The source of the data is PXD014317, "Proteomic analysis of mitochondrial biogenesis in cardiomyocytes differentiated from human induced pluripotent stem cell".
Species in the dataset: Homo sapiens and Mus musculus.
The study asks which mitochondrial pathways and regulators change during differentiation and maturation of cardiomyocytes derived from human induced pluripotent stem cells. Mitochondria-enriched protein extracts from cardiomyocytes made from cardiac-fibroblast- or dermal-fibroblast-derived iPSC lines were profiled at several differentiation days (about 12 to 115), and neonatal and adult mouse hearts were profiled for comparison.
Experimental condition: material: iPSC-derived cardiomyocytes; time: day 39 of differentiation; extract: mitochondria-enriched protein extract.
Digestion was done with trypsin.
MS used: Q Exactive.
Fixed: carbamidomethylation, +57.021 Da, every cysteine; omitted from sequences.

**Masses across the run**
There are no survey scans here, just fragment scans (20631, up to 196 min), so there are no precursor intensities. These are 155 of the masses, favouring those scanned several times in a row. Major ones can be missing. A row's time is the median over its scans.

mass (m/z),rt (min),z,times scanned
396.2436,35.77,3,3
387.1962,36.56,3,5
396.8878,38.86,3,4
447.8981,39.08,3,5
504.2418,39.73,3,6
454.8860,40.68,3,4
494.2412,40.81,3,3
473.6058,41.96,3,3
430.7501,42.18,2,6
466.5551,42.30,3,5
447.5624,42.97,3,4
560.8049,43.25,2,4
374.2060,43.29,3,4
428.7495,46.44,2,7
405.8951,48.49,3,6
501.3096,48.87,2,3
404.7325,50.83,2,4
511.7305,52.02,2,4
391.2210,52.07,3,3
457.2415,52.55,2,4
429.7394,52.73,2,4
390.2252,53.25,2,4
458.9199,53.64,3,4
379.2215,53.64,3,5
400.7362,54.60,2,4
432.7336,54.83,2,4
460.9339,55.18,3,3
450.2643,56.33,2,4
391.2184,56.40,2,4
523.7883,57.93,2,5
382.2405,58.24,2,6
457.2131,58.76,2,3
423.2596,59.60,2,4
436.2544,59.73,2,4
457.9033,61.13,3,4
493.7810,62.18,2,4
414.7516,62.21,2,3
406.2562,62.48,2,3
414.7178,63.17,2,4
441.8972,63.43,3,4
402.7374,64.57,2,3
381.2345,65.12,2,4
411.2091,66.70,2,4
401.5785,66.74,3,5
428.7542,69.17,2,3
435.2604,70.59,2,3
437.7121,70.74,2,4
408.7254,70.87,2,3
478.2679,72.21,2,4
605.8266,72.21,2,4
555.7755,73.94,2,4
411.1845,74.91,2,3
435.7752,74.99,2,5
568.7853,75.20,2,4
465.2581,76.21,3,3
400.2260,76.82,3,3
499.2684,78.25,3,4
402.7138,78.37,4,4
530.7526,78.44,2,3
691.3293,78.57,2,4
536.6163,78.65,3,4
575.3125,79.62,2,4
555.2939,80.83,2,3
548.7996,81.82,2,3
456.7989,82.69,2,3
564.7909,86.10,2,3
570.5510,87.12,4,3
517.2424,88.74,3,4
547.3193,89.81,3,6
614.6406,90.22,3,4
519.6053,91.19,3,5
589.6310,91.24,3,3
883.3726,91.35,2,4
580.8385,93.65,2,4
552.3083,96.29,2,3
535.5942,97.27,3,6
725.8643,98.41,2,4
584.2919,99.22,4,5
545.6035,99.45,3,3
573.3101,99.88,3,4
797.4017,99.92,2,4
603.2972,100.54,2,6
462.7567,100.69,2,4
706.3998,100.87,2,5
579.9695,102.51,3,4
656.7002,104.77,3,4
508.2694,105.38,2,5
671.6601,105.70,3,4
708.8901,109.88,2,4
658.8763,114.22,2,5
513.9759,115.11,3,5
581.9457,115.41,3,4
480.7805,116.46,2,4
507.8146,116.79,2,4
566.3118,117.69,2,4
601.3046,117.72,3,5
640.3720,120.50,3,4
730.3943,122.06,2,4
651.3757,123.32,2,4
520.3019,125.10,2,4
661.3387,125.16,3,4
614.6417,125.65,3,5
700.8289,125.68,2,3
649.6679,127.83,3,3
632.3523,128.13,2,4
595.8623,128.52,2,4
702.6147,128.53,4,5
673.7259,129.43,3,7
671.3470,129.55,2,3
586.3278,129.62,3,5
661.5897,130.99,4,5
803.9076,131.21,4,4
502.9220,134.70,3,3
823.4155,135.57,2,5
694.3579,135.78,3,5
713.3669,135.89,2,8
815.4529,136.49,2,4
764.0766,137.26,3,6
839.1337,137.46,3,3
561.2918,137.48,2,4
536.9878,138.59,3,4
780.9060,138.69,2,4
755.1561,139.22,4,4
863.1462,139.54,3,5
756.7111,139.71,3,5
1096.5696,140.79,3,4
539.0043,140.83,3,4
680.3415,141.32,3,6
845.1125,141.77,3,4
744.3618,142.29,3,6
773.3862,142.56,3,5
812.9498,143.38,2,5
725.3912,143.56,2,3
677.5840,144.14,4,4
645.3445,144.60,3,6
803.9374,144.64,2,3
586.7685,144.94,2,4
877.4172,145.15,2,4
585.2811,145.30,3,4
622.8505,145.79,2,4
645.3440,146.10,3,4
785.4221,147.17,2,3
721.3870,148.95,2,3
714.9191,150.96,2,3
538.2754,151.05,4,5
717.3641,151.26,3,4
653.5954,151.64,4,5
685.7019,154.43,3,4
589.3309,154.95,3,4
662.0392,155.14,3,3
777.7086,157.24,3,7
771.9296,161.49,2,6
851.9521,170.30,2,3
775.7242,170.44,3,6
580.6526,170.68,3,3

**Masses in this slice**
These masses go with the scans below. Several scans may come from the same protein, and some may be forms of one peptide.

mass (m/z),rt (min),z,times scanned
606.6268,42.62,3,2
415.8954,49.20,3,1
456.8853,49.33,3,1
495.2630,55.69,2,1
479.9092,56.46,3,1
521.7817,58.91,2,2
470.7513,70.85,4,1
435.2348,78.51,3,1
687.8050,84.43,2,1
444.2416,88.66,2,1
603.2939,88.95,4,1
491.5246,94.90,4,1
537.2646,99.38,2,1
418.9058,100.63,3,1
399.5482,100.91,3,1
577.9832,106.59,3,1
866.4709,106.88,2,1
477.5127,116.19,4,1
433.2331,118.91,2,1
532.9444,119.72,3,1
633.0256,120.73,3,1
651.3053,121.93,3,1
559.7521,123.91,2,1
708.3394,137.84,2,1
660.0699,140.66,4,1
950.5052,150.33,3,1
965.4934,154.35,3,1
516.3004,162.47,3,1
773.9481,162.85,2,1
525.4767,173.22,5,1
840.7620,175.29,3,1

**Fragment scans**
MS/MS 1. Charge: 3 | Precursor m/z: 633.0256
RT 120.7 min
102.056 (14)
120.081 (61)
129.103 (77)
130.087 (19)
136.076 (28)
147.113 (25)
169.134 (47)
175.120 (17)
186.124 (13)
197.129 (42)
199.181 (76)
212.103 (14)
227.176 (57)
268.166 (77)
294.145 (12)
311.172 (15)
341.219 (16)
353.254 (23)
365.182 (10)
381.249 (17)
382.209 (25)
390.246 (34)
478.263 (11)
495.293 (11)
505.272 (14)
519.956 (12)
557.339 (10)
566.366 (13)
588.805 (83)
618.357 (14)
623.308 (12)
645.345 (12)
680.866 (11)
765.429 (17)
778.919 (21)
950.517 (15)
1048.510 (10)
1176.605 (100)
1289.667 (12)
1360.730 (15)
Proposed sequence: ILNPVAIPEGQFIDSRK (high, 99%)
Source protein: Myosin-6 (MYH6, P13533)
Ions assigned:
- y10, 1176.605
- y10++, 588.805
- PVA internal, 268.166
- y1-H2O, 129.103
- a2, 199.181
- imm. F, 120.081
- b2, 227.176
- PV-CO internal, 169.134
- PV internal, 197.129
- y3, 390.246
- NPVA internal, 382.209
- y1, 147.113
- y14++, 778.919
- y1-NH3, 130.087
- PVAI internal, 381.249
- y6, 765.429
- b3, 341.219
- NPV internal, 311.172
- y8, 950.517
- y12, 1360.730
- y5, 618.357
- NP internal, 212.103
- imm. E, 102.056
- y4, 505.272
- y11++, 645.345
- y12++, 680.866

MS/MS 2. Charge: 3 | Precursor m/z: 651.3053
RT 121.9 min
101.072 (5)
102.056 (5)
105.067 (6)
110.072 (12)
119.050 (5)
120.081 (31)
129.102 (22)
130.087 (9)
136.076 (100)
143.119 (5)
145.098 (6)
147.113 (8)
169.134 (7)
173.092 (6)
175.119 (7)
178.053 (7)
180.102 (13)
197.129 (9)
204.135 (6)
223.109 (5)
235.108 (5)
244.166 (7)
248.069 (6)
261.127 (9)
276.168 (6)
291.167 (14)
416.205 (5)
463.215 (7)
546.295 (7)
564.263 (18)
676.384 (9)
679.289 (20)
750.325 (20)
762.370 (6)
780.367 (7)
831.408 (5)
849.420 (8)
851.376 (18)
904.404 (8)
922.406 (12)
Proposed sequence: LM[Oxidation]ATLFSSYATADTGDSGK (high, 99%)
Source protein: Myosin-6 (MYH6, P13533)
Ions assigned:
- imm. Y, 136.076
- imm. F, 120.081
- y1-H2O, 129.102
- y8, 750.325
- y7, 679.289
- y6, 564.263
- y9, 851.376
- y3, 291.167
- y10, 922.406
- y1-NH3, 130.087
- b2-CH4SO, 197.129
- b2, 261.127
- y10-H2O, 904.404
- b8-H2O, 849.420
- y1, 147.113
- b5, 546.295
- y5, 463.215
- AT-CO internal, 145.098
- AT internal, 173.092
- y2, 204.135
- y5-H2O++, 223.109
- FS internal, 235.108

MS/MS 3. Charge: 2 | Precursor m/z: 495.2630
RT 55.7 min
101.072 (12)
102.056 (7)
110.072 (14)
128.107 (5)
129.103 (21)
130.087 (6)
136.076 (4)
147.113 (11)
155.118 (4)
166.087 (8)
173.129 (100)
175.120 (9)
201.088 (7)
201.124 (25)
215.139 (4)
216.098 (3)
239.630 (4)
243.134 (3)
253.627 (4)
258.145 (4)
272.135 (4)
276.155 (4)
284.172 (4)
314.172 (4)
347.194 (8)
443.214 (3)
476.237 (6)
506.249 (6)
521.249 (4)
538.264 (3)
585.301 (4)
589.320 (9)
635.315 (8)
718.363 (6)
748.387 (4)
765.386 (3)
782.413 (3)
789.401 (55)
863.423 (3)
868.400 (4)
Proposed sequence: TVAELEAEK (high, 99%)
Source protein: NAD(P) transhydrogenase, mitochondrial (NNT, Q13423)
Ions assigned:
- a2, 173.129
- y7, 789.401
- b2, 201.124
- y1-H2O, 129.103
- y1, 147.113
- y5, 589.320
- y3, 347.194
- imm. E, 102.056
- AE internal, 201.088
- y1-NH3, 130.087
- y6, 718.363
- y4, 476.237
- y2-H2O, 258.145
- AEL internal, 314.172
- y2, 276.155
- EL-CO internal, 215.139
- AELE internal, 443.214
- EL internal, 243.134

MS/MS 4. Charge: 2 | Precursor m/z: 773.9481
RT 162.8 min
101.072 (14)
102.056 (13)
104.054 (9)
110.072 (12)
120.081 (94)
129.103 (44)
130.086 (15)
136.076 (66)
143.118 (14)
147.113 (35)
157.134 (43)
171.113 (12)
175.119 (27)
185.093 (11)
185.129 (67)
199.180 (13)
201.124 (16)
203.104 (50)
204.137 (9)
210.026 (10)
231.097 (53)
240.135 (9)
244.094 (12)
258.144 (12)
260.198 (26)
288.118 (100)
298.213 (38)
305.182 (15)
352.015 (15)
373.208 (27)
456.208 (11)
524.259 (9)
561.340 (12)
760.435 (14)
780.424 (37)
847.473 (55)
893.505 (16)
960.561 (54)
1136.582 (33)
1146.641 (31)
Proposed sequence: ALLLNELGGFTITGK (low, 50%); ALLLNELGGFTLTGK (low, 50%)
Source protein: Sodium/calcium exchanger 1 (SLC8A1, P32418)
Ions assigned for the first candidate:
- imm. F, 120.081
- b2, 185.129
- y1-H2O, 129.103
- a2, 157.134
- b3, 298.213
- y8, 780.424
- y1, 147.113
- y11, 1136.582
- TITG internal, 373.208
- y9, 893.505
- y1-NH3, 130.086
- y3, 305.182
- imm. E, 102.056
- y2, 204.137

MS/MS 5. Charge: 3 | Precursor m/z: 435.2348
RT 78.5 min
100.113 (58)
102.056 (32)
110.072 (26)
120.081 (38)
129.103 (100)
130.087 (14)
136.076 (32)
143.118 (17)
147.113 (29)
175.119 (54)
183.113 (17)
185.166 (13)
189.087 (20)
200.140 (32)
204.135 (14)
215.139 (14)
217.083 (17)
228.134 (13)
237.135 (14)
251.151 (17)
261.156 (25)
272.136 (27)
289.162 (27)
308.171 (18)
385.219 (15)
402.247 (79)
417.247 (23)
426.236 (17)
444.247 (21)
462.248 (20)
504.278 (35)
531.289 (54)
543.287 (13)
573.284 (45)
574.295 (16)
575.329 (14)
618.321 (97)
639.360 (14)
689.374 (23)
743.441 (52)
Proposed sequence: TLAEKETEINR (high, 99%)
Source protein: Armadillo repeat containing, X-linked 4 (Armcx4, E9PWM3, Mus musculus)
Ions assigned:
- y3, 402.247
- y1, 175.119
- y4, 531.289
- imm. E, 102.056
- y2-NH3, 272.136
- y2, 289.162
- y3-NH3, 385.219
- b2, 215.139

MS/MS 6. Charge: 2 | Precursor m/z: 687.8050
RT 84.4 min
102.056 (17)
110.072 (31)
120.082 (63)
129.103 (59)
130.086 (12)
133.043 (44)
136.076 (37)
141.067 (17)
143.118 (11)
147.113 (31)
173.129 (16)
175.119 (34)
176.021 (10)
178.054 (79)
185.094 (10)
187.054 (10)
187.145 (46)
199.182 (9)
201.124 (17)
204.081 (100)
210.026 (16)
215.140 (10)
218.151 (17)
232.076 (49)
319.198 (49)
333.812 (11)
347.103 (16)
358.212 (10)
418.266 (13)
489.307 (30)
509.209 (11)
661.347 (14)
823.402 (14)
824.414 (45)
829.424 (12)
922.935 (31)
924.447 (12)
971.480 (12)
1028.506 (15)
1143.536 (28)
Proposed sequence: CADGFYGDAVTAK (high, 99%)
Source protein: Laminin subunit alpha-1 (LAMA1, P25391)
Ions assigned:
- a2, 204.081
- imm. F, 120.082
- y1-H2O, 129.103
- y3, 319.198
- b2, 232.076
- y8, 824.414
- a1, 133.043
- imm. Y, 136.076
- y1, 147.113
- y5, 489.307
- y11, 1143.536
- y2-NH3, 201.124
- y2, 218.151
- b3, 347.103
- y10, 1028.506
- y7, 661.347
- y4, 418.266
- y9, 971.480
- y1-NH3, 130.086

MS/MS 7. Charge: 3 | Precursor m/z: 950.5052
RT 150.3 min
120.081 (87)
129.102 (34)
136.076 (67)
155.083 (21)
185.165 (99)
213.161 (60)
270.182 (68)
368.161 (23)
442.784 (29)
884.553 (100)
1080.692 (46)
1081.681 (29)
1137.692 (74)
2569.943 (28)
Proposed sequence: IVGYFVSGCDPSIM[Oxidation]GIGPVPAISGALKK (low, 60%); something unlisted (low, 40%)
Source protein: 3-ketoacyl-CoA thiolase, mitochondrial (ACAA2, P42765), if the peptide is right
Ions assigned:
- y9, 884.553
- a2, 185.165
- imm. F, 120.081
- y12, 1137.692
- b3, 270.182
- imm. Y, 136.076
- b2, 213.161
- y11, 1080.692
- y1-H2O, 129.102
- y9++, 442.784
- GYF internal, 368.161
- GP internal, 155.083

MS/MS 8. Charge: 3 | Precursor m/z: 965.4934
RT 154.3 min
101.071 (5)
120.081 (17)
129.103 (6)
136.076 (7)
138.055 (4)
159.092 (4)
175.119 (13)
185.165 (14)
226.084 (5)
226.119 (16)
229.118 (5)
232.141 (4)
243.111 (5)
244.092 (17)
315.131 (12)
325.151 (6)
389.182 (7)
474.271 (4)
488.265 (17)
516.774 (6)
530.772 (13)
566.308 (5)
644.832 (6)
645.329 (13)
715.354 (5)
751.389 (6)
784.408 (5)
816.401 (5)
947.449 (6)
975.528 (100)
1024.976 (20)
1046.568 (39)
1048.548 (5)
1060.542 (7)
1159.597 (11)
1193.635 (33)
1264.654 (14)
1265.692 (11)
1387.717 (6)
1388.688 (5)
Proposed sequence: AGLSLKDM[Oxidation]DLVEVNEAFAPQYLAVER (fairly high, 90%)
Source protein: 3-ketoacyl-CoA thiolase, mitochondrial (ACAA2, P42765)
Ions assigned:
- y8, 975.528
- y9, 1046.568
- y10, 1193.635
- y8++, 488.265
- imm. F, 120.081
- NE internal, 244.092
- PQ internal, 226.119
- y11, 1264.654
- b10++, 530.772
- y1, 175.119
- NEA internal, 315.131
- b11, 1159.597
- imm. Y, 136.076
- b10, 1060.542
- PQY internal, 389.182
- b9, 947.449
- b13, 1387.717
- b14++, 751.389
- b12++, 644.832
- DL internal, 229.118
- NE-H2O internal, 226.084
- a2, 101.071
- y4, 474.271

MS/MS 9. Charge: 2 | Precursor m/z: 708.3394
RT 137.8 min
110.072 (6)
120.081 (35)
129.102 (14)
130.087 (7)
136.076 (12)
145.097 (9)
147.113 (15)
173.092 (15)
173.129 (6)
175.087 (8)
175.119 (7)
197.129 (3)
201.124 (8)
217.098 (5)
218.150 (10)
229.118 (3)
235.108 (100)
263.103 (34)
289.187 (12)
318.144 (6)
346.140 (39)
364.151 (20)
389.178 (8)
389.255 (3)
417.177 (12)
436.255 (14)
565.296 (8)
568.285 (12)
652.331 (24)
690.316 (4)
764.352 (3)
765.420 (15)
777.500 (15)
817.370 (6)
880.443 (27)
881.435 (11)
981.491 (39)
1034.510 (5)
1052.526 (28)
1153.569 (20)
Proposed sequence: DFTATDLSEFAAK (high, 99%)
Source protein: 3-ketoacyl-CoA thiolase, mitochondrial (ACAA2, P42765)
Ions assigned:
- a2, 235.108
- y9, 981.491
- b3-H2O, 346.140
- imm. F, 120.081
- b2, 263.103
- y10, 1052.526
- y8, 880.443
- y6, 652.331
- b3, 364.151
- y11, 1153.569
- y1, 147.113
- TA internal, 173.092
- y7, 765.420
- y1-H2O, 129.102
- y4, 436.255
- y3, 289.187
- b4-H2O, 417.177
- y11-H2O++, 568.285
- y2, 218.150
- TA-CO internal, 145.097
- y5, 565.296
- y2-NH3, 201.124
- y1-NH3, 130.087
- y10-H2O, 1034.510
- b7, 764.352
- DL internal, 229.118

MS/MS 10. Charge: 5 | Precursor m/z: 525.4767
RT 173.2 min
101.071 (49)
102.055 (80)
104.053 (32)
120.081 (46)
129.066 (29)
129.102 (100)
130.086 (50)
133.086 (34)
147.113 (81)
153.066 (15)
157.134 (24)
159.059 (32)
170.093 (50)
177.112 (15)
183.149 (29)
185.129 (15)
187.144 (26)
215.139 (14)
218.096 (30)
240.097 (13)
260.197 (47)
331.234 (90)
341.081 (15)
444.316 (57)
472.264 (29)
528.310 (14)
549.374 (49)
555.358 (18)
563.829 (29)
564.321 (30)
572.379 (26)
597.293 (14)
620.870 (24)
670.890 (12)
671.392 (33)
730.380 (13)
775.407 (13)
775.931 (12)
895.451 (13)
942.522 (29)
Proposed sequence: NMEQTIKDLQHRLDEAEQIALK (fairly high, 90%)
Source protein: Myosin-7 (MYH7, P12883) (or a close relative)
Ions assigned:
- y1-H2O, 129.102
- y3, 331.234
- y1, 147.113
- imm. E, 102.055
- y4, 444.316
- y1-NH3, 130.086
- imm. Q, 101.071
- y2, 260.197
- imm. M, 104.053
- a2, 218.096
- y5, 572.379
- y5-NH3, 555.358

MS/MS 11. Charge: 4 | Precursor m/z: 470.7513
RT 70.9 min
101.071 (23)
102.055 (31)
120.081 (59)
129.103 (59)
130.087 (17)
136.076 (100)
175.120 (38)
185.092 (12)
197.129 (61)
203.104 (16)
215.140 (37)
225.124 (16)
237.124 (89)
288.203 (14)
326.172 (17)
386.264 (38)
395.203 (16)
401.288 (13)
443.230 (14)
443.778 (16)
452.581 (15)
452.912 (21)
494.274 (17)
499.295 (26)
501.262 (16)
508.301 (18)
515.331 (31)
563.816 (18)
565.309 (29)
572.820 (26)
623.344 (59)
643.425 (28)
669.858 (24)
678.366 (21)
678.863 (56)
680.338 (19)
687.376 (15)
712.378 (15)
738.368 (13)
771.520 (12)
Proposed sequence: ELTYQTEEDKKNLLR (high, 99%)
Source protein: Myosin-6 (MYH6, P13533)
Ions assigned:
- imm. Y, 136.076
- y10++, 623.344
- y11-NH3++, 678.863
- y1, 175.120
- y6++, 386.264
- a2, 215.140
- y4, 515.331
- a1, 102.055
- y5, 643.425
- y8-H2O++, 499.295
- y9++, 572.820
- imm. Q, 101.071
- y11-H2O++, 678.366
- y9-H2O++, 563.816
- y8++, 508.301
- b3-H2O, 326.172
- y7++, 443.778
- b2-H2O, 225.124
- y11++, 687.376
- y2, 288.203
- y3, 401.288
- y6, 771.520

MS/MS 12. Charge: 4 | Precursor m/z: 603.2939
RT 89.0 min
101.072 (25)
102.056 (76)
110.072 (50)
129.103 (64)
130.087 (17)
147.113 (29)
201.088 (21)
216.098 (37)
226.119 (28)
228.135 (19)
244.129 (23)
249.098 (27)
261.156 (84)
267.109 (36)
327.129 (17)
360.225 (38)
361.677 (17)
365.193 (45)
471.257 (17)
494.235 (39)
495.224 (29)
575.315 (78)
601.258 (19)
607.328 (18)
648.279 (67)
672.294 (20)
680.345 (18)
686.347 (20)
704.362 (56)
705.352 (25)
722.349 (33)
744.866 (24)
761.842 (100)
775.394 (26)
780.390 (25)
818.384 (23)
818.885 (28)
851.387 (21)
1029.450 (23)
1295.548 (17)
Proposed sequence: VQHELDEAEERADIAESQVNK (high, 99%)
Source protein: Myosin-7 (MYH7, P12883) (or a close relative)
Ions assigned:
- b13++, 761.842
- y2, 261.156
- y5, 575.315
- imm. E, 102.056
- y1-H2O, 129.103
- y6, 704.362
- imm. H, 110.072
- b3, 365.193
- b4, 494.235
- y3, 360.225
- SQ internal, 216.098
- HE internal, 267.109
- b6, 722.349
- y1, 147.113
- b14++ isotope, 818.885
- HE-H2O internal, 249.098
- y7, 775.394
- y14++, 780.390
- imm. Q, 101.072
- y13++, 744.866
- y2-NH3, 244.129
- b14++, 818.384
- b7, 851.387
- EA internal, 201.088
- y6-H2O, 686.347
- b2, 228.135
- b5, 607.328
- y12++, 680.345
- y1-NH3, 130.087
- b6++, 361.677
- y4-NH3, 471.257

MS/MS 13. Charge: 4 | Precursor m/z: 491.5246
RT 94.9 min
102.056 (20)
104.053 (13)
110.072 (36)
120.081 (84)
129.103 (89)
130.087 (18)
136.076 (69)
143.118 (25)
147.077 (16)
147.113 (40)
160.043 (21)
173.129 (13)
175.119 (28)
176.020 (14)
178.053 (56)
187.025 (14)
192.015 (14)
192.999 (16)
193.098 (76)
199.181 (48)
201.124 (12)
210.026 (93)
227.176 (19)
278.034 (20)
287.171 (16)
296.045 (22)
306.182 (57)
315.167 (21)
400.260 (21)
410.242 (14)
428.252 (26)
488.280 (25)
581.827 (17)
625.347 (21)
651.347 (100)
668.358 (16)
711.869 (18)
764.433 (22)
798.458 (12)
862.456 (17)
Proposed sequence: ILGSGISSSSVLHGM[Oxidation]VFKK (fairly high, 90%)
Source protein: T-complex protein 1 subunit theta (CCT8, P50990)
Ions assigned:
- y1-H2O, 129.103
- imm. F, 120.081
- a2, 199.181
- y1, 147.113
- imm. H, 110.072
- b5, 428.252
- y8++, 488.280
- LGSG internal, 315.167
- b2, 227.176
- y1-NH3, 130.087
- y13++, 711.869
- y7, 862.456
- y12++, 668.358
- b5-H2O, 410.242
- imm. M, 104.053
- y7-CH4SO, 798.458

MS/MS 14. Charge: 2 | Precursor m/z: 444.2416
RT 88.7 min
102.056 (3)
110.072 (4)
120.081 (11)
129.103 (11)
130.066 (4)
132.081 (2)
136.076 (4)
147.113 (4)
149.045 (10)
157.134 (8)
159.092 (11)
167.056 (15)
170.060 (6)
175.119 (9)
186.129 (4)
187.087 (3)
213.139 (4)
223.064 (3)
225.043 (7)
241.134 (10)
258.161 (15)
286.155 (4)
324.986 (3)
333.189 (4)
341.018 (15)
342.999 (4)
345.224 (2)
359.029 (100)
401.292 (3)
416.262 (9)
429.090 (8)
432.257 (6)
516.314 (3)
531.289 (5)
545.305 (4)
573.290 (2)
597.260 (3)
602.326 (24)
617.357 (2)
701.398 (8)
Proposed sequence: WVADALGR (high, 99%)
Source protein: H(+)/Cl(-) exchange transporter 5 (CLCN5, P51795)
Ions assigned:
- y6, 602.326
- a2, 258.161
- imm. W, 159.092
- y4, 416.262
- y1, 175.119
- y7, 701.398
- y5, 531.289
- b2, 286.155
- y3, 345.224

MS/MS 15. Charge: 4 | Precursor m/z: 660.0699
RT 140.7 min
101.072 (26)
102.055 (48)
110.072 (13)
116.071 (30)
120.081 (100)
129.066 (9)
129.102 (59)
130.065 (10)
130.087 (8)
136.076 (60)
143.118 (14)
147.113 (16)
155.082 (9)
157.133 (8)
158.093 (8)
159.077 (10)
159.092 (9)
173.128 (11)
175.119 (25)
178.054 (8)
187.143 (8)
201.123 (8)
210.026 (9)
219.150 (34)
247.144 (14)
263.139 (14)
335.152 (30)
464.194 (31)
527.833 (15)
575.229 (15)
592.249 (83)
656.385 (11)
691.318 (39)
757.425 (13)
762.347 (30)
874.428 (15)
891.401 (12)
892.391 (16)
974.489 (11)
Proposed sequence: KKMESDLTQLQSEVEEAVQECR (fairly high, 90%)
Source protein: Myosin-6 (MYH6, P13533)
Ions assigned:
- y4, 592.249
- b2++, 129.102
- imm. E, 102.055
- y5, 691.318
- y3, 464.194
- y6, 762.347
- y2, 335.152
- imm. Q, 101.072
- y1, 175.119
- y4-NH3, 575.229
- y7, 891.401
- y1-NH3, 158.093
- b3+++, 130.087

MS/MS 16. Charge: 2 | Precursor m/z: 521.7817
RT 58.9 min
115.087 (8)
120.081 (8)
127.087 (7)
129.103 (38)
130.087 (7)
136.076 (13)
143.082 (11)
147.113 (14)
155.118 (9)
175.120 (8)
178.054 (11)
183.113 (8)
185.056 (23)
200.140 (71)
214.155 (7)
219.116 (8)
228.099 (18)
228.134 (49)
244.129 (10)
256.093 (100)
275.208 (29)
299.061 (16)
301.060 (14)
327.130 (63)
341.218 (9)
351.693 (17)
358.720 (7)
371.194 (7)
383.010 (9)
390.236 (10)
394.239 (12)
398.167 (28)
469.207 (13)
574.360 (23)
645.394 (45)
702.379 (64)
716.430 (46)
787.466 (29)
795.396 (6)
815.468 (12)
Proposed sequence: GGDPAARSRR (low, 40%); GGPDAARSRR (low, 40%); something unlisted (very low, 20%)
Source protein: Leucine-rich repeat serine/threonine-protein kinase 1 (LRRK1, Q38SD2), if the peptide is right
Ions assigned for the first candidate:
- b4, 327.130
- y6, 716.430
- y5, 645.394
- b5, 398.167
- y4, 574.360
- b6, 469.207
- y1, 175.120
- y6++, 358.720

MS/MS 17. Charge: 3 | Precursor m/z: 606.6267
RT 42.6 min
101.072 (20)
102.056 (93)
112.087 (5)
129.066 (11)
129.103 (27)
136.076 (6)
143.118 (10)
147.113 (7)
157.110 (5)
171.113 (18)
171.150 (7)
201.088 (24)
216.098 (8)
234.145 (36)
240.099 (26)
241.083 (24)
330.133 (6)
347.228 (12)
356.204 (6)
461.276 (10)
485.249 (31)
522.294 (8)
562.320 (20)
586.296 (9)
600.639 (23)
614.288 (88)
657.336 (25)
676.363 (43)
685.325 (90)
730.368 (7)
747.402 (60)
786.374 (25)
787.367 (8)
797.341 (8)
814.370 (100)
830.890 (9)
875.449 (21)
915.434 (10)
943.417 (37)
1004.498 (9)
Proposed sequence: RQAEEAEEQANTNLSK (high, 99%)
Source protein: Myosin-7 (MYH7, P12883) (or a close relative)
Ions assigned:
- b7, 814.370
- imm. E, 102.056
- b6, 685.325
- b5, 614.288
- y7, 747.402
- y6, 676.363
- b8, 943.417
- y2, 234.145
- b4, 485.249
- y1-H2O, 129.103
- a6, 657.336
- a7, 786.374
- AE internal, 201.088
- y8, 875.449
- y5, 562.320
- imm. Q, 101.072
- y3, 347.228
- y4, 461.276
- a5, 586.296
- y9, 1004.498
- b7-NH3, 797.341
- NT internal, 216.098
- y7-NH3, 730.368
- y1, 147.113
- b3, 356.204
- AEE internal, 330.133
- imm. R-NH3, 112.087

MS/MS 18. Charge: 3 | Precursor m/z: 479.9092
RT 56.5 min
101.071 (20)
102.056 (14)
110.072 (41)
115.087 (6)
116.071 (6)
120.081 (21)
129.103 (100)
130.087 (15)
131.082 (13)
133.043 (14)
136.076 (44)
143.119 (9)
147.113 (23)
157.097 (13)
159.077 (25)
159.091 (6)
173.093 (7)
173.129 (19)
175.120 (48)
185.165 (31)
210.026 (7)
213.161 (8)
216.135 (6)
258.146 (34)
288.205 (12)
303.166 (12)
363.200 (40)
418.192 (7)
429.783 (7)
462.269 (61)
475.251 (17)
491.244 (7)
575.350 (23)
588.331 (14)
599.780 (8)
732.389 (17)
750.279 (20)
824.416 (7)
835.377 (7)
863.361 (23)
Proposed sequence: LMEMEQTLSSLR (fairly high, 90%)
Source protein: ABC-type organic anion transporter ABCA8B (Abca8b, Q8K440, Mus musculus)
Ions assigned:
- y4, 462.269
- y1, 175.120
- y5, 575.350
- b7, 863.361
- imm. Q, 101.071
- imm. E, 102.056
- y2, 288.205
- a7, 835.377

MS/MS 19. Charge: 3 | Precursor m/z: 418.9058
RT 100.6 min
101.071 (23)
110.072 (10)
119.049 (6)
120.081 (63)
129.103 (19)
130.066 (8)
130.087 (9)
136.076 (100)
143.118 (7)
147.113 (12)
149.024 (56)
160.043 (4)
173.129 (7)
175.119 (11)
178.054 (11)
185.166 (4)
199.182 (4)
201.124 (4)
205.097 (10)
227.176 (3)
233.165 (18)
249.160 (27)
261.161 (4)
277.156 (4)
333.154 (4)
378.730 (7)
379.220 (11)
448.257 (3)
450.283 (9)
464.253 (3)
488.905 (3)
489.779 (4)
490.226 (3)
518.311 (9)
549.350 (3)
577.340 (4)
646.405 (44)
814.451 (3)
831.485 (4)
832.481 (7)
Proposed sequence: YLFGQPVFRK (high, 99%)
Source protein: Sodium/calcium exchanger 1 (SLC8A1, P32418)
Ions assigned:
- imm. Y, 136.076
- imm. F, 120.081
- y5, 646.405
- a2, 249.160
- imm. Q, 101.071
- y1-H2O, 129.103
- LF-CO internal, 233.165
- y1, 147.113
- y6-NH3++, 379.220
- FG internal, 205.097
- y1-NH3, 130.087
- y3, 450.283
- y8++, 489.779
- b2, 277.156
- FGQ internal, 333.154
- LF internal, 261.161
- y7, 831.485
- y7-NH3, 814.451
- y4, 549.350

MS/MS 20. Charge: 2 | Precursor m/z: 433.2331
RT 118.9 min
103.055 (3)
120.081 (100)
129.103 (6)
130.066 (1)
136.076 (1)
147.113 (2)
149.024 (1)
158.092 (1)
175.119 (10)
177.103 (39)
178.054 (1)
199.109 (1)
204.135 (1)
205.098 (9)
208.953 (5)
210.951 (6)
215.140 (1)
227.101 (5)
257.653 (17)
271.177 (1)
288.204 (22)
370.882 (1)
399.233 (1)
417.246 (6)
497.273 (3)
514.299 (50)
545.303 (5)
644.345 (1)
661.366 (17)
Proposed sequence: FGFELPR (medium, 75%); something unlisted (very low, 25%)
Source protein: Thioredoxin-interacting protein (Txnip, Q91X82, Mus musculus), if the peptide is right
Ions assigned:
- imm. F, 120.081
- y4, 514.299
- a2, 177.103
- y4++, 257.653
- y5, 661.366
- y1, 175.119
- b2, 205.098
- y4-NH3, 497.273
- y1-NH3, 158.092
- y5-NH3, 644.345

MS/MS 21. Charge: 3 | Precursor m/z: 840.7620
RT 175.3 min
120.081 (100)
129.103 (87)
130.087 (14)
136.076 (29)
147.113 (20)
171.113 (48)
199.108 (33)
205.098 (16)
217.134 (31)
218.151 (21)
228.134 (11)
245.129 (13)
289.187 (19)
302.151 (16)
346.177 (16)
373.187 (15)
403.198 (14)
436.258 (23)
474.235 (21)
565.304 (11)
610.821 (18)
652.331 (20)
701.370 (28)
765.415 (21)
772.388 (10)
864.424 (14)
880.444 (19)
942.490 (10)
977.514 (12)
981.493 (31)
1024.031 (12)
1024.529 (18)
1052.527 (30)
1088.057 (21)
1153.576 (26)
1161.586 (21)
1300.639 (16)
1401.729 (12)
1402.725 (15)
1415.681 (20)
Relative to scan 9, the neutral mass is about 1104.60 Da heavier. The peaks in common include scan 9's y4, y5, y6, y7, y8, y9, y10 and y11.
Proposed sequence: TPFGAYGGLLKDFTATDLSEFAAK (high, 99%)
Source protein: 3-ketoacyl-CoA thiolase, mitochondrial (ACAA2, P42765)
Ions assigned:
- imm. F, 120.081
- y1-H2O, 129.103
- a2, 171.113
- b2, 199.108
- y9, 981.493
- PF-CO internal, 217.134
- y10, 1052.527
- imm. Y, 136.076
- y11, 1153.576
- y4, 436.258
- y22++, 1161.586
- y7, 765.415
- y21++, 1088.057
- b5, 474.235
- y2, 218.151
- y13, 1415.681
- y6, 652.331
- y1, 147.113
- y3, 289.187
- y8, 880.444
- y19++ isotope, 1024.529
- b12++, 610.821
- b3, 346.177
- PFG internal, 302.151
- FG internal, 205.098
- y12, 1300.639
- PFGA internal, 373.187
- b4, 403.198
- b9, 864.424
- y1-NH3, 130.087
- PF internal, 245.129
- b10, 977.514
- y19++, 1024.031
- y5, 565.304
- GGL internal, 228.134
- y14++, 772.388
- y18++, 942.490

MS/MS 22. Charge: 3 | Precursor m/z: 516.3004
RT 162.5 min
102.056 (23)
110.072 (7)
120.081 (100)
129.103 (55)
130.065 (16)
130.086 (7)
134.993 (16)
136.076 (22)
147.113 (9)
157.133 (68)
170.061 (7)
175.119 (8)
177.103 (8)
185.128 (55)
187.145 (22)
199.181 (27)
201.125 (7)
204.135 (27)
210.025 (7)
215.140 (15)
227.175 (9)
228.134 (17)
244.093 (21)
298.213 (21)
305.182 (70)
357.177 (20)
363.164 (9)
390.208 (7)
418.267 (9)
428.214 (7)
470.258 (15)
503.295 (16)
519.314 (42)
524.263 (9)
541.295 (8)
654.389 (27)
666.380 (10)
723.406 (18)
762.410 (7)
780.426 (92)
Proposed sequence: ALLLNELGGFTITGK (low, 50%); ALLLNELGGFTLTGK (low, 50%)
Source protein: Sodium/calcium exchanger 1 (SLC8A1, P32418)
Ions assigned for the first candidate:
- imm. F, 120.081
- y8, 780.426
- y3, 305.182
- a2, 157.133
- b2, 185.128
- y1-H2O, 129.103
- y5, 519.314
- LL-CO internal, 199.181
- b6, 654.389
- y2, 204.135
- imm. E, 102.056
- TI-CO internal, 187.145
- b3, 298.213
- NE internal, 244.093
- LNE internal, 357.177
- y7, 723.406
- LN internal, 228.134
- TI internal, 215.140
- LLNE internal, 470.258
- y6, 666.380
- LL internal, 227.175
- GGFT internal, 363.164
- y4, 418.267
- y1, 147.113
- y1-NH3, 130.086
- y8-H2O, 762.410
- y4-NH3++, 201.125

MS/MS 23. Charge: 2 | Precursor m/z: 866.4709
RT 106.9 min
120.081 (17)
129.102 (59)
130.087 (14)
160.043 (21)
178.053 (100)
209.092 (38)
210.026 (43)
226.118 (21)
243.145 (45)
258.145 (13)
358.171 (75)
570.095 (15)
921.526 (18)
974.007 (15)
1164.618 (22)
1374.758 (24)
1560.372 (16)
Proposed sequence: NKDPLNETVVALYQK (fairly high, 90%)
Source protein: Myosin-6 (MYH6, P13533)
Ions assigned:
- b3, 358.171
- y1-H2O, 129.102
- b2, 243.145
- y12, 1374.758
- y10, 1164.618
- b2-NH3, 226.118
- y8, 921.526
- y1-NH3, 130.087
- y2-NH3, 258.145

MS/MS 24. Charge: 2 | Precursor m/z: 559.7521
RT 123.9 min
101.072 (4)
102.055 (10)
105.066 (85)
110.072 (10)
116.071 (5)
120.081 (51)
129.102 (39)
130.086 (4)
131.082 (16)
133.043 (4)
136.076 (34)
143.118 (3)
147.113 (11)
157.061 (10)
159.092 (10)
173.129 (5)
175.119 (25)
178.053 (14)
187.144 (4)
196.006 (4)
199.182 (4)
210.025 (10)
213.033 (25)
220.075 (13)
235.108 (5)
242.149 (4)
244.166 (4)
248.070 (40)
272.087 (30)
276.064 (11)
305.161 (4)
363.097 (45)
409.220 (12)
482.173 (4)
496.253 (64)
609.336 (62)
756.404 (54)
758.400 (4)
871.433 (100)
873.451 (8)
Proposed sequence: SCDFLSSFR (high, 99%)
Source protein: Serpin B6 (SERPINB6, P35237)
Ions assigned:
- y7, 871.433
- y4, 496.253
- y5, 609.336
- y6, 756.404
- imm. F, 120.081
- b3, 363.097
- b2, 248.070
- y1, 175.119
- a2, 220.075
- y3, 409.220
- CD internal, 276.064
- SF internal, 235.108
- y2-NH3, 305.161
- imm. C(cam), 133.043

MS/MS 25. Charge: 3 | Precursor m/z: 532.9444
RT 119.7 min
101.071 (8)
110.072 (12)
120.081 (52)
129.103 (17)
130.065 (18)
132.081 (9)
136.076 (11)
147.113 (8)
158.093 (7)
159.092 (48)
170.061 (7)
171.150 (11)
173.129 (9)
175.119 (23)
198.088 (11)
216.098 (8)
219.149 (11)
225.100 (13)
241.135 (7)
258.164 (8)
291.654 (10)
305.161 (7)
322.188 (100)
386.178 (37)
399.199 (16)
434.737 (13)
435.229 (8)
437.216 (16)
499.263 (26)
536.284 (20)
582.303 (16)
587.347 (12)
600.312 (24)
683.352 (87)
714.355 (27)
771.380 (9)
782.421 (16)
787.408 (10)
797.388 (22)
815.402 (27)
Proposed sequence: RGGDLTNTVFVDFR (high, 99%)
Source protein: Sodium/calcium exchanger 1 (SLC8A1, P32418)
Ions assigned:
- y2, 322.188
- y5, 683.352
- imm. F, 120.081
- b4, 386.178
- b7, 714.355
- b8, 815.402
- b5, 499.263
- b6, 600.312
- y1, 175.119
- b8-H2O, 797.388
- y4, 536.284
- y6, 782.421
- b8-H2O++, 399.199
- b6-H2O, 582.303
- y3, 437.216
- TN-H2O internal, 198.088
- a8, 787.408
- b6-H2O++, 291.654
- TN internal, 216.098
- y1-NH3, 158.093
- y2-NH3, 305.161

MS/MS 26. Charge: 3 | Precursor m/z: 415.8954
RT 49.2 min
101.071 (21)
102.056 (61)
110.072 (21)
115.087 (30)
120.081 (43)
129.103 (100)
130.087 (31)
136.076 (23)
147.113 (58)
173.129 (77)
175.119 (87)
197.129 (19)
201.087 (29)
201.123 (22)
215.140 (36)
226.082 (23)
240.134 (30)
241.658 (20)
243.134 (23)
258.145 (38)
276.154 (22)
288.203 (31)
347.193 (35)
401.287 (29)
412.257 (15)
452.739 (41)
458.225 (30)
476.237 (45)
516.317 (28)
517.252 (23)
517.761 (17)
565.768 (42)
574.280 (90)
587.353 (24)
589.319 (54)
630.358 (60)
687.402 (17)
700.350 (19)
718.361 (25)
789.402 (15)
Against scan 3, this peptide measures about 256.15 Da heavier. The peaks in common include that scan's y1, y2, y3, y4, y5, y6 and y7.
Proposed sequence: QKTVAELEAEK (high, 99%)
Source protein: NAD(P) transhydrogenase, mitochondrial (NNT, Q13423)
Ions assigned:
- y1-H2O, 129.103
- imm. E, 102.056
- y1, 147.113
- y5, 589.319
- y4, 476.237
- b2-H2O++, 120.081
- y2-H2O, 258.145
- y3, 347.193
- y1-NH3, 130.087
- y4-H2O, 458.225
- b2-NH3, 240.134
- y6, 718.361
- y2, 276.154
- a1, 101.071
- y6-H2O, 700.350
- y7, 789.402

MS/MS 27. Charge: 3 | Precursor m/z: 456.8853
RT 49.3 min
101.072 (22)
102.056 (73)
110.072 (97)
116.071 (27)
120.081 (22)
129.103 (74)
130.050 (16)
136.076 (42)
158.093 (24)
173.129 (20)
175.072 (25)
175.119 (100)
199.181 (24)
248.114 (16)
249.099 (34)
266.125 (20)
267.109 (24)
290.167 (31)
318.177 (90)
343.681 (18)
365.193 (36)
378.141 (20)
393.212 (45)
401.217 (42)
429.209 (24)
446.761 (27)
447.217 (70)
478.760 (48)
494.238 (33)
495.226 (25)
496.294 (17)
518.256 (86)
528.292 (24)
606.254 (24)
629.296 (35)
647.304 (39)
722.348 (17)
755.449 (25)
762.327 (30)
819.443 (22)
Relative to scan 12, the neutral mass is about 1041.51 Da lighter. Shared peaks include that scan's b3, b4 and b6.
Proposed sequence: VQHELDEAEE[Methyl]R (fairly high, 85%); VQHELDEAE[Methyl]ER (very low, 5%)
Source protein: Myosin-7 (MYH7, P12883) (or a close relative)
Ions assigned for the first candidate:
- y1, 175.119
- imm. H, 110.072
- y2, 318.177
- y4, 518.256
- imm. E, 102.056
- y3, 447.217
- y5, 647.304
- b3, 365.193
- y5-H2O, 629.296
- HE-H2O internal, 249.099
- b4, 494.238
- y6, 762.327
- HE internal, 267.109
- y3-H2O, 429.209
- y1-NH3, 158.093
- imm. Q, 101.072
- QH internal, 266.125
- b6, 722.348

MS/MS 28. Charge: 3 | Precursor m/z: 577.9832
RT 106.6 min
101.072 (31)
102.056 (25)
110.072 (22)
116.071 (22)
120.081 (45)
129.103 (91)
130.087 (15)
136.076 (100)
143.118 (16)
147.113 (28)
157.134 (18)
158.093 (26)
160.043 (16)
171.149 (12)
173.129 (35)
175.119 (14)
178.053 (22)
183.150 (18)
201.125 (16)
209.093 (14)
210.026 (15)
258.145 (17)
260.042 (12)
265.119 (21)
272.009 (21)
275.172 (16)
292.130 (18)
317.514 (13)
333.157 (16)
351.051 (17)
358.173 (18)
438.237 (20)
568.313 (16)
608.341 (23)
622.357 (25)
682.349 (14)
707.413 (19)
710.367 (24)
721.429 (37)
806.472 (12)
Proposed sequence: NKDPLNETVVALYQK (high, 99%)
Source protein: Myosin-6 (MYH6, P13533)
Ions assigned:
- imm. Y, 136.076
- y1-H2O, 129.103
- y6, 721.429
- imm. Q, 101.072
- y1, 147.113
- imm. E, 102.056
- y5, 622.357
- y3, 438.237
- b3, 358.173
- y2-NH3, 258.145
- b5, 568.313
- y2, 275.172
- y1-NH3, 130.087
- b6, 682.349

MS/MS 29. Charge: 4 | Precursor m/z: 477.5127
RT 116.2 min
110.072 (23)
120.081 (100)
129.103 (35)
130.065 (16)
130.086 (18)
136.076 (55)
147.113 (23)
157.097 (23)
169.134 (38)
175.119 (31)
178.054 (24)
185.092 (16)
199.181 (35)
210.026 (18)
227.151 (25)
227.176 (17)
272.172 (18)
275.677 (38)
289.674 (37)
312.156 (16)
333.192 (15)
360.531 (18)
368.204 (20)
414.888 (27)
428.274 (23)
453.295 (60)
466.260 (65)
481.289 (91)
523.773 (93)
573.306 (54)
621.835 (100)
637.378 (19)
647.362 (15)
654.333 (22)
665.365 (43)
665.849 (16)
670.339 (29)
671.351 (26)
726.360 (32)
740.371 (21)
Proposed sequence: GRPGLPSPVDFLAGDRPR (high, 99%)
Source protein: Receptor for retinol uptake STRA6 (STRA6, Q9BX79)
Ions assigned:
- y11++, 621.835
- imm. F, 120.081
- y9++, 523.773
- b5, 481.289
- y8++, 466.260
- a5, 453.295
- y10++, 573.306
- b7, 665.365
- b6++, 289.674
- y1, 175.119
- y11+++, 414.888
- y6, 671.351
- y3, 428.274
- PS-CO internal, 157.097
- y6-NH3, 654.333
- b15++, 740.371
- b4, 368.204
- a7, 637.378
- y2, 272.172
- PS internal, 185.092
- PVD internal, 312.156
- b7-H2O, 647.362
- b7++, 333.192

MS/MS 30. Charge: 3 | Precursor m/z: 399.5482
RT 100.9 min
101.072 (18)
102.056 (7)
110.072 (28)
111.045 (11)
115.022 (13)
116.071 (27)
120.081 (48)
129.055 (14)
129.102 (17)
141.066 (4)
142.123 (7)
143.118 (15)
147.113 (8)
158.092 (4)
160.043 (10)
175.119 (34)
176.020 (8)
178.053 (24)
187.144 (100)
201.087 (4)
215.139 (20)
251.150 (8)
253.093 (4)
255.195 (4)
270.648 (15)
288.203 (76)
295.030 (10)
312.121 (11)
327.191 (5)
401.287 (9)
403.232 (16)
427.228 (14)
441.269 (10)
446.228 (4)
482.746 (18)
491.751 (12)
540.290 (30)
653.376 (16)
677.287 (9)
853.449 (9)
Proposed sequence: GGRICLHDIR (high, 99%)
Source protein: Putative ferritin heavy polypeptide-like 19 (FTH1P19, P0C7X4)
Ions assigned:
- y2, 288.203
- y1, 175.119
- y4, 540.290
- imm. H, 110.072
- y3, 403.232
- y5, 653.376
- y4++, 270.648
- y5++, 327.191
- y1-NH3, 158.092

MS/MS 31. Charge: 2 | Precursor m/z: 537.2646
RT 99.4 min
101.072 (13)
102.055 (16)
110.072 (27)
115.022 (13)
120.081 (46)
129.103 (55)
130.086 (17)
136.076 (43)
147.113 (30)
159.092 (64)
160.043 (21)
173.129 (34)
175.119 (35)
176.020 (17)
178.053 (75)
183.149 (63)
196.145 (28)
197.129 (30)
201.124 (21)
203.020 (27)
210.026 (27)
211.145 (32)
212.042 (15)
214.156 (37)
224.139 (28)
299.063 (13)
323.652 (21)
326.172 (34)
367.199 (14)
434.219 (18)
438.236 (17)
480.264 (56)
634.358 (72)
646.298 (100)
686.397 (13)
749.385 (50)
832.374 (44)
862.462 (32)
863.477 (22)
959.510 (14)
Proposed sequence: QLWPDCVR (high, 99%)
Source protein: Receptor for retinol uptake STRA6 (STRA6, Q9BX79)
Ions assigned:
- y5, 646.298
- imm. W, 159.092
- y6, 832.374
- a2, 214.156
- y1, 175.119
- b2-H2O, 224.139
- y5++, 323.652
- y3, 434.219
- a1, 101.072

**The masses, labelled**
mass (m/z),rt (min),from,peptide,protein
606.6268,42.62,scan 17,RQAEEAEEQANTNLSK,MYH7 (or a close relative)
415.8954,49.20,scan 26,QKTVAELEAEK,NNT
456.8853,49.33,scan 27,VQHELDEAEE[Methyl]R (site uncertain),MYH7 (or a close relative)
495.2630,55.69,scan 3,TVAELEAEK,NNT
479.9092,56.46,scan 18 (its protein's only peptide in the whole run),LMEMEQTLSSLR,Abca8b (rests on one peptide)
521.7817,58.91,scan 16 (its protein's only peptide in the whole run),GGDPAARSRR (only a guess),"LRRK1, if the peptide is right (rests on one peptide)"
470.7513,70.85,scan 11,ELTYQTEEDKKNLLR,MYH6
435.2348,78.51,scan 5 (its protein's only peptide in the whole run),TLAEKETEINR,Armcx4 (rests on one peptide)
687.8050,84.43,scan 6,CADGFYGDAVTAK,LAMA1
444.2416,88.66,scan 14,WVADALGR,CLCN5
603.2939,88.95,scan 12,VQHELDEAEERADIAESQVNK,MYH7 (or a close relative)
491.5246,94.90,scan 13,ILGSGISSSSVLHGM[Oxidation]VFKK,CCT8
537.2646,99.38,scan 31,QLWPDCVR,STRA6
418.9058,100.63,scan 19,YLFGQPVFRK,SLC8A1
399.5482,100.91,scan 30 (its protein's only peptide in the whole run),GGRICLHDIR,FTH1P19 (rests on one peptide)
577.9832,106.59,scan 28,NKDPLNETVVALYQK,MYH6
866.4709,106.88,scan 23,NKDPLNETVVALYQK,MYH6
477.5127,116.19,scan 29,GRPGLPSPVDFLAGDRPR,STRA6
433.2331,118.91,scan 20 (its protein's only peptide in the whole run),FGFELPR (uncertain),"Txnip, if the peptide is right (rests on one peptide)"
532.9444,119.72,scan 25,RGGDLTNTVFVDFR,SLC8A1
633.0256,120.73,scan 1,ILNPVAIPEGQFIDSRK,MYH6
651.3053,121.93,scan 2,LM[Oxidation]ATLFSSYATADTGDSGK,MYH6
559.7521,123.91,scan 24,SCDFLSSFR,SERPINB6
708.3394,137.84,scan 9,DFTATDLSEFAAK,ACAA2
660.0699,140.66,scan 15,KKMESDLTQLQSEVEEAVQECR,MYH6
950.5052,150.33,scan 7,IVGYFVSGCDPSIM[Oxidation]GIGPVPAISGALKK (uncertain),"ACAA2, if the peptide is right"
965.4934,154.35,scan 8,AGLSLKDM[Oxidation]DLVEVNEAFAPQYLAVER,ACAA2
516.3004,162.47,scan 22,ALLLNELGGFTITGK (I or L uncertain),SLC8A1
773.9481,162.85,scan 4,ALLLNELGGFTITGK (I or L uncertain),SLC8A1
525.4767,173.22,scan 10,NMEQTIKDLQHRLDEAEQIALK,MYH7 (or a close relative)
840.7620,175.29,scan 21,TPFGAYGGLLKDFTATDLSEFAAK,ACAA2

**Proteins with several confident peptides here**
- Scans 1, 2, 11, 15, 23 and 28: 5 peptides of Myosin-6 (MYH6, P13533). These scans cover residues 598-612, 617-635, 726-742, 1730-1751 and 1851-1865 of its 1939 residues.
- Scans 3 and 26: 2 peptides of NAD(P) transhydrogenase, mitochondrial (NNT, Q13423). These scans cover residues 452-462 of its 1086 residues.
- Scans 4, 19, 22 and 25: 3 peptides of Sodium/calcium exchanger 1 (SLC8A1, P32418). These scans cover residues 432-445 and 639-663 of its 973 residues.
- Scans 8, 9 and 21: 3 peptides of 3-ketoacyl-CoA thiolase, mitochondrial (ACAA2, P42765). These scans cover residues 15-38 and 307-332 of its 397 residues. Scan 7 may belong here too.
- Scans 10, 12, 17 and 27: 4 peptides of Myosin-7 (MYH7, P12883). These scans cover residues 1785-1806, 1880-1895 and 1899-1919 of its 1935 residues. Each could also come from a close relative.
- Scans 29 and 31: 2 peptides of Receptor for retinol uptake STRA6 (STRA6, Q9BX79). These scans cover residues 75-100 of its 667 residues.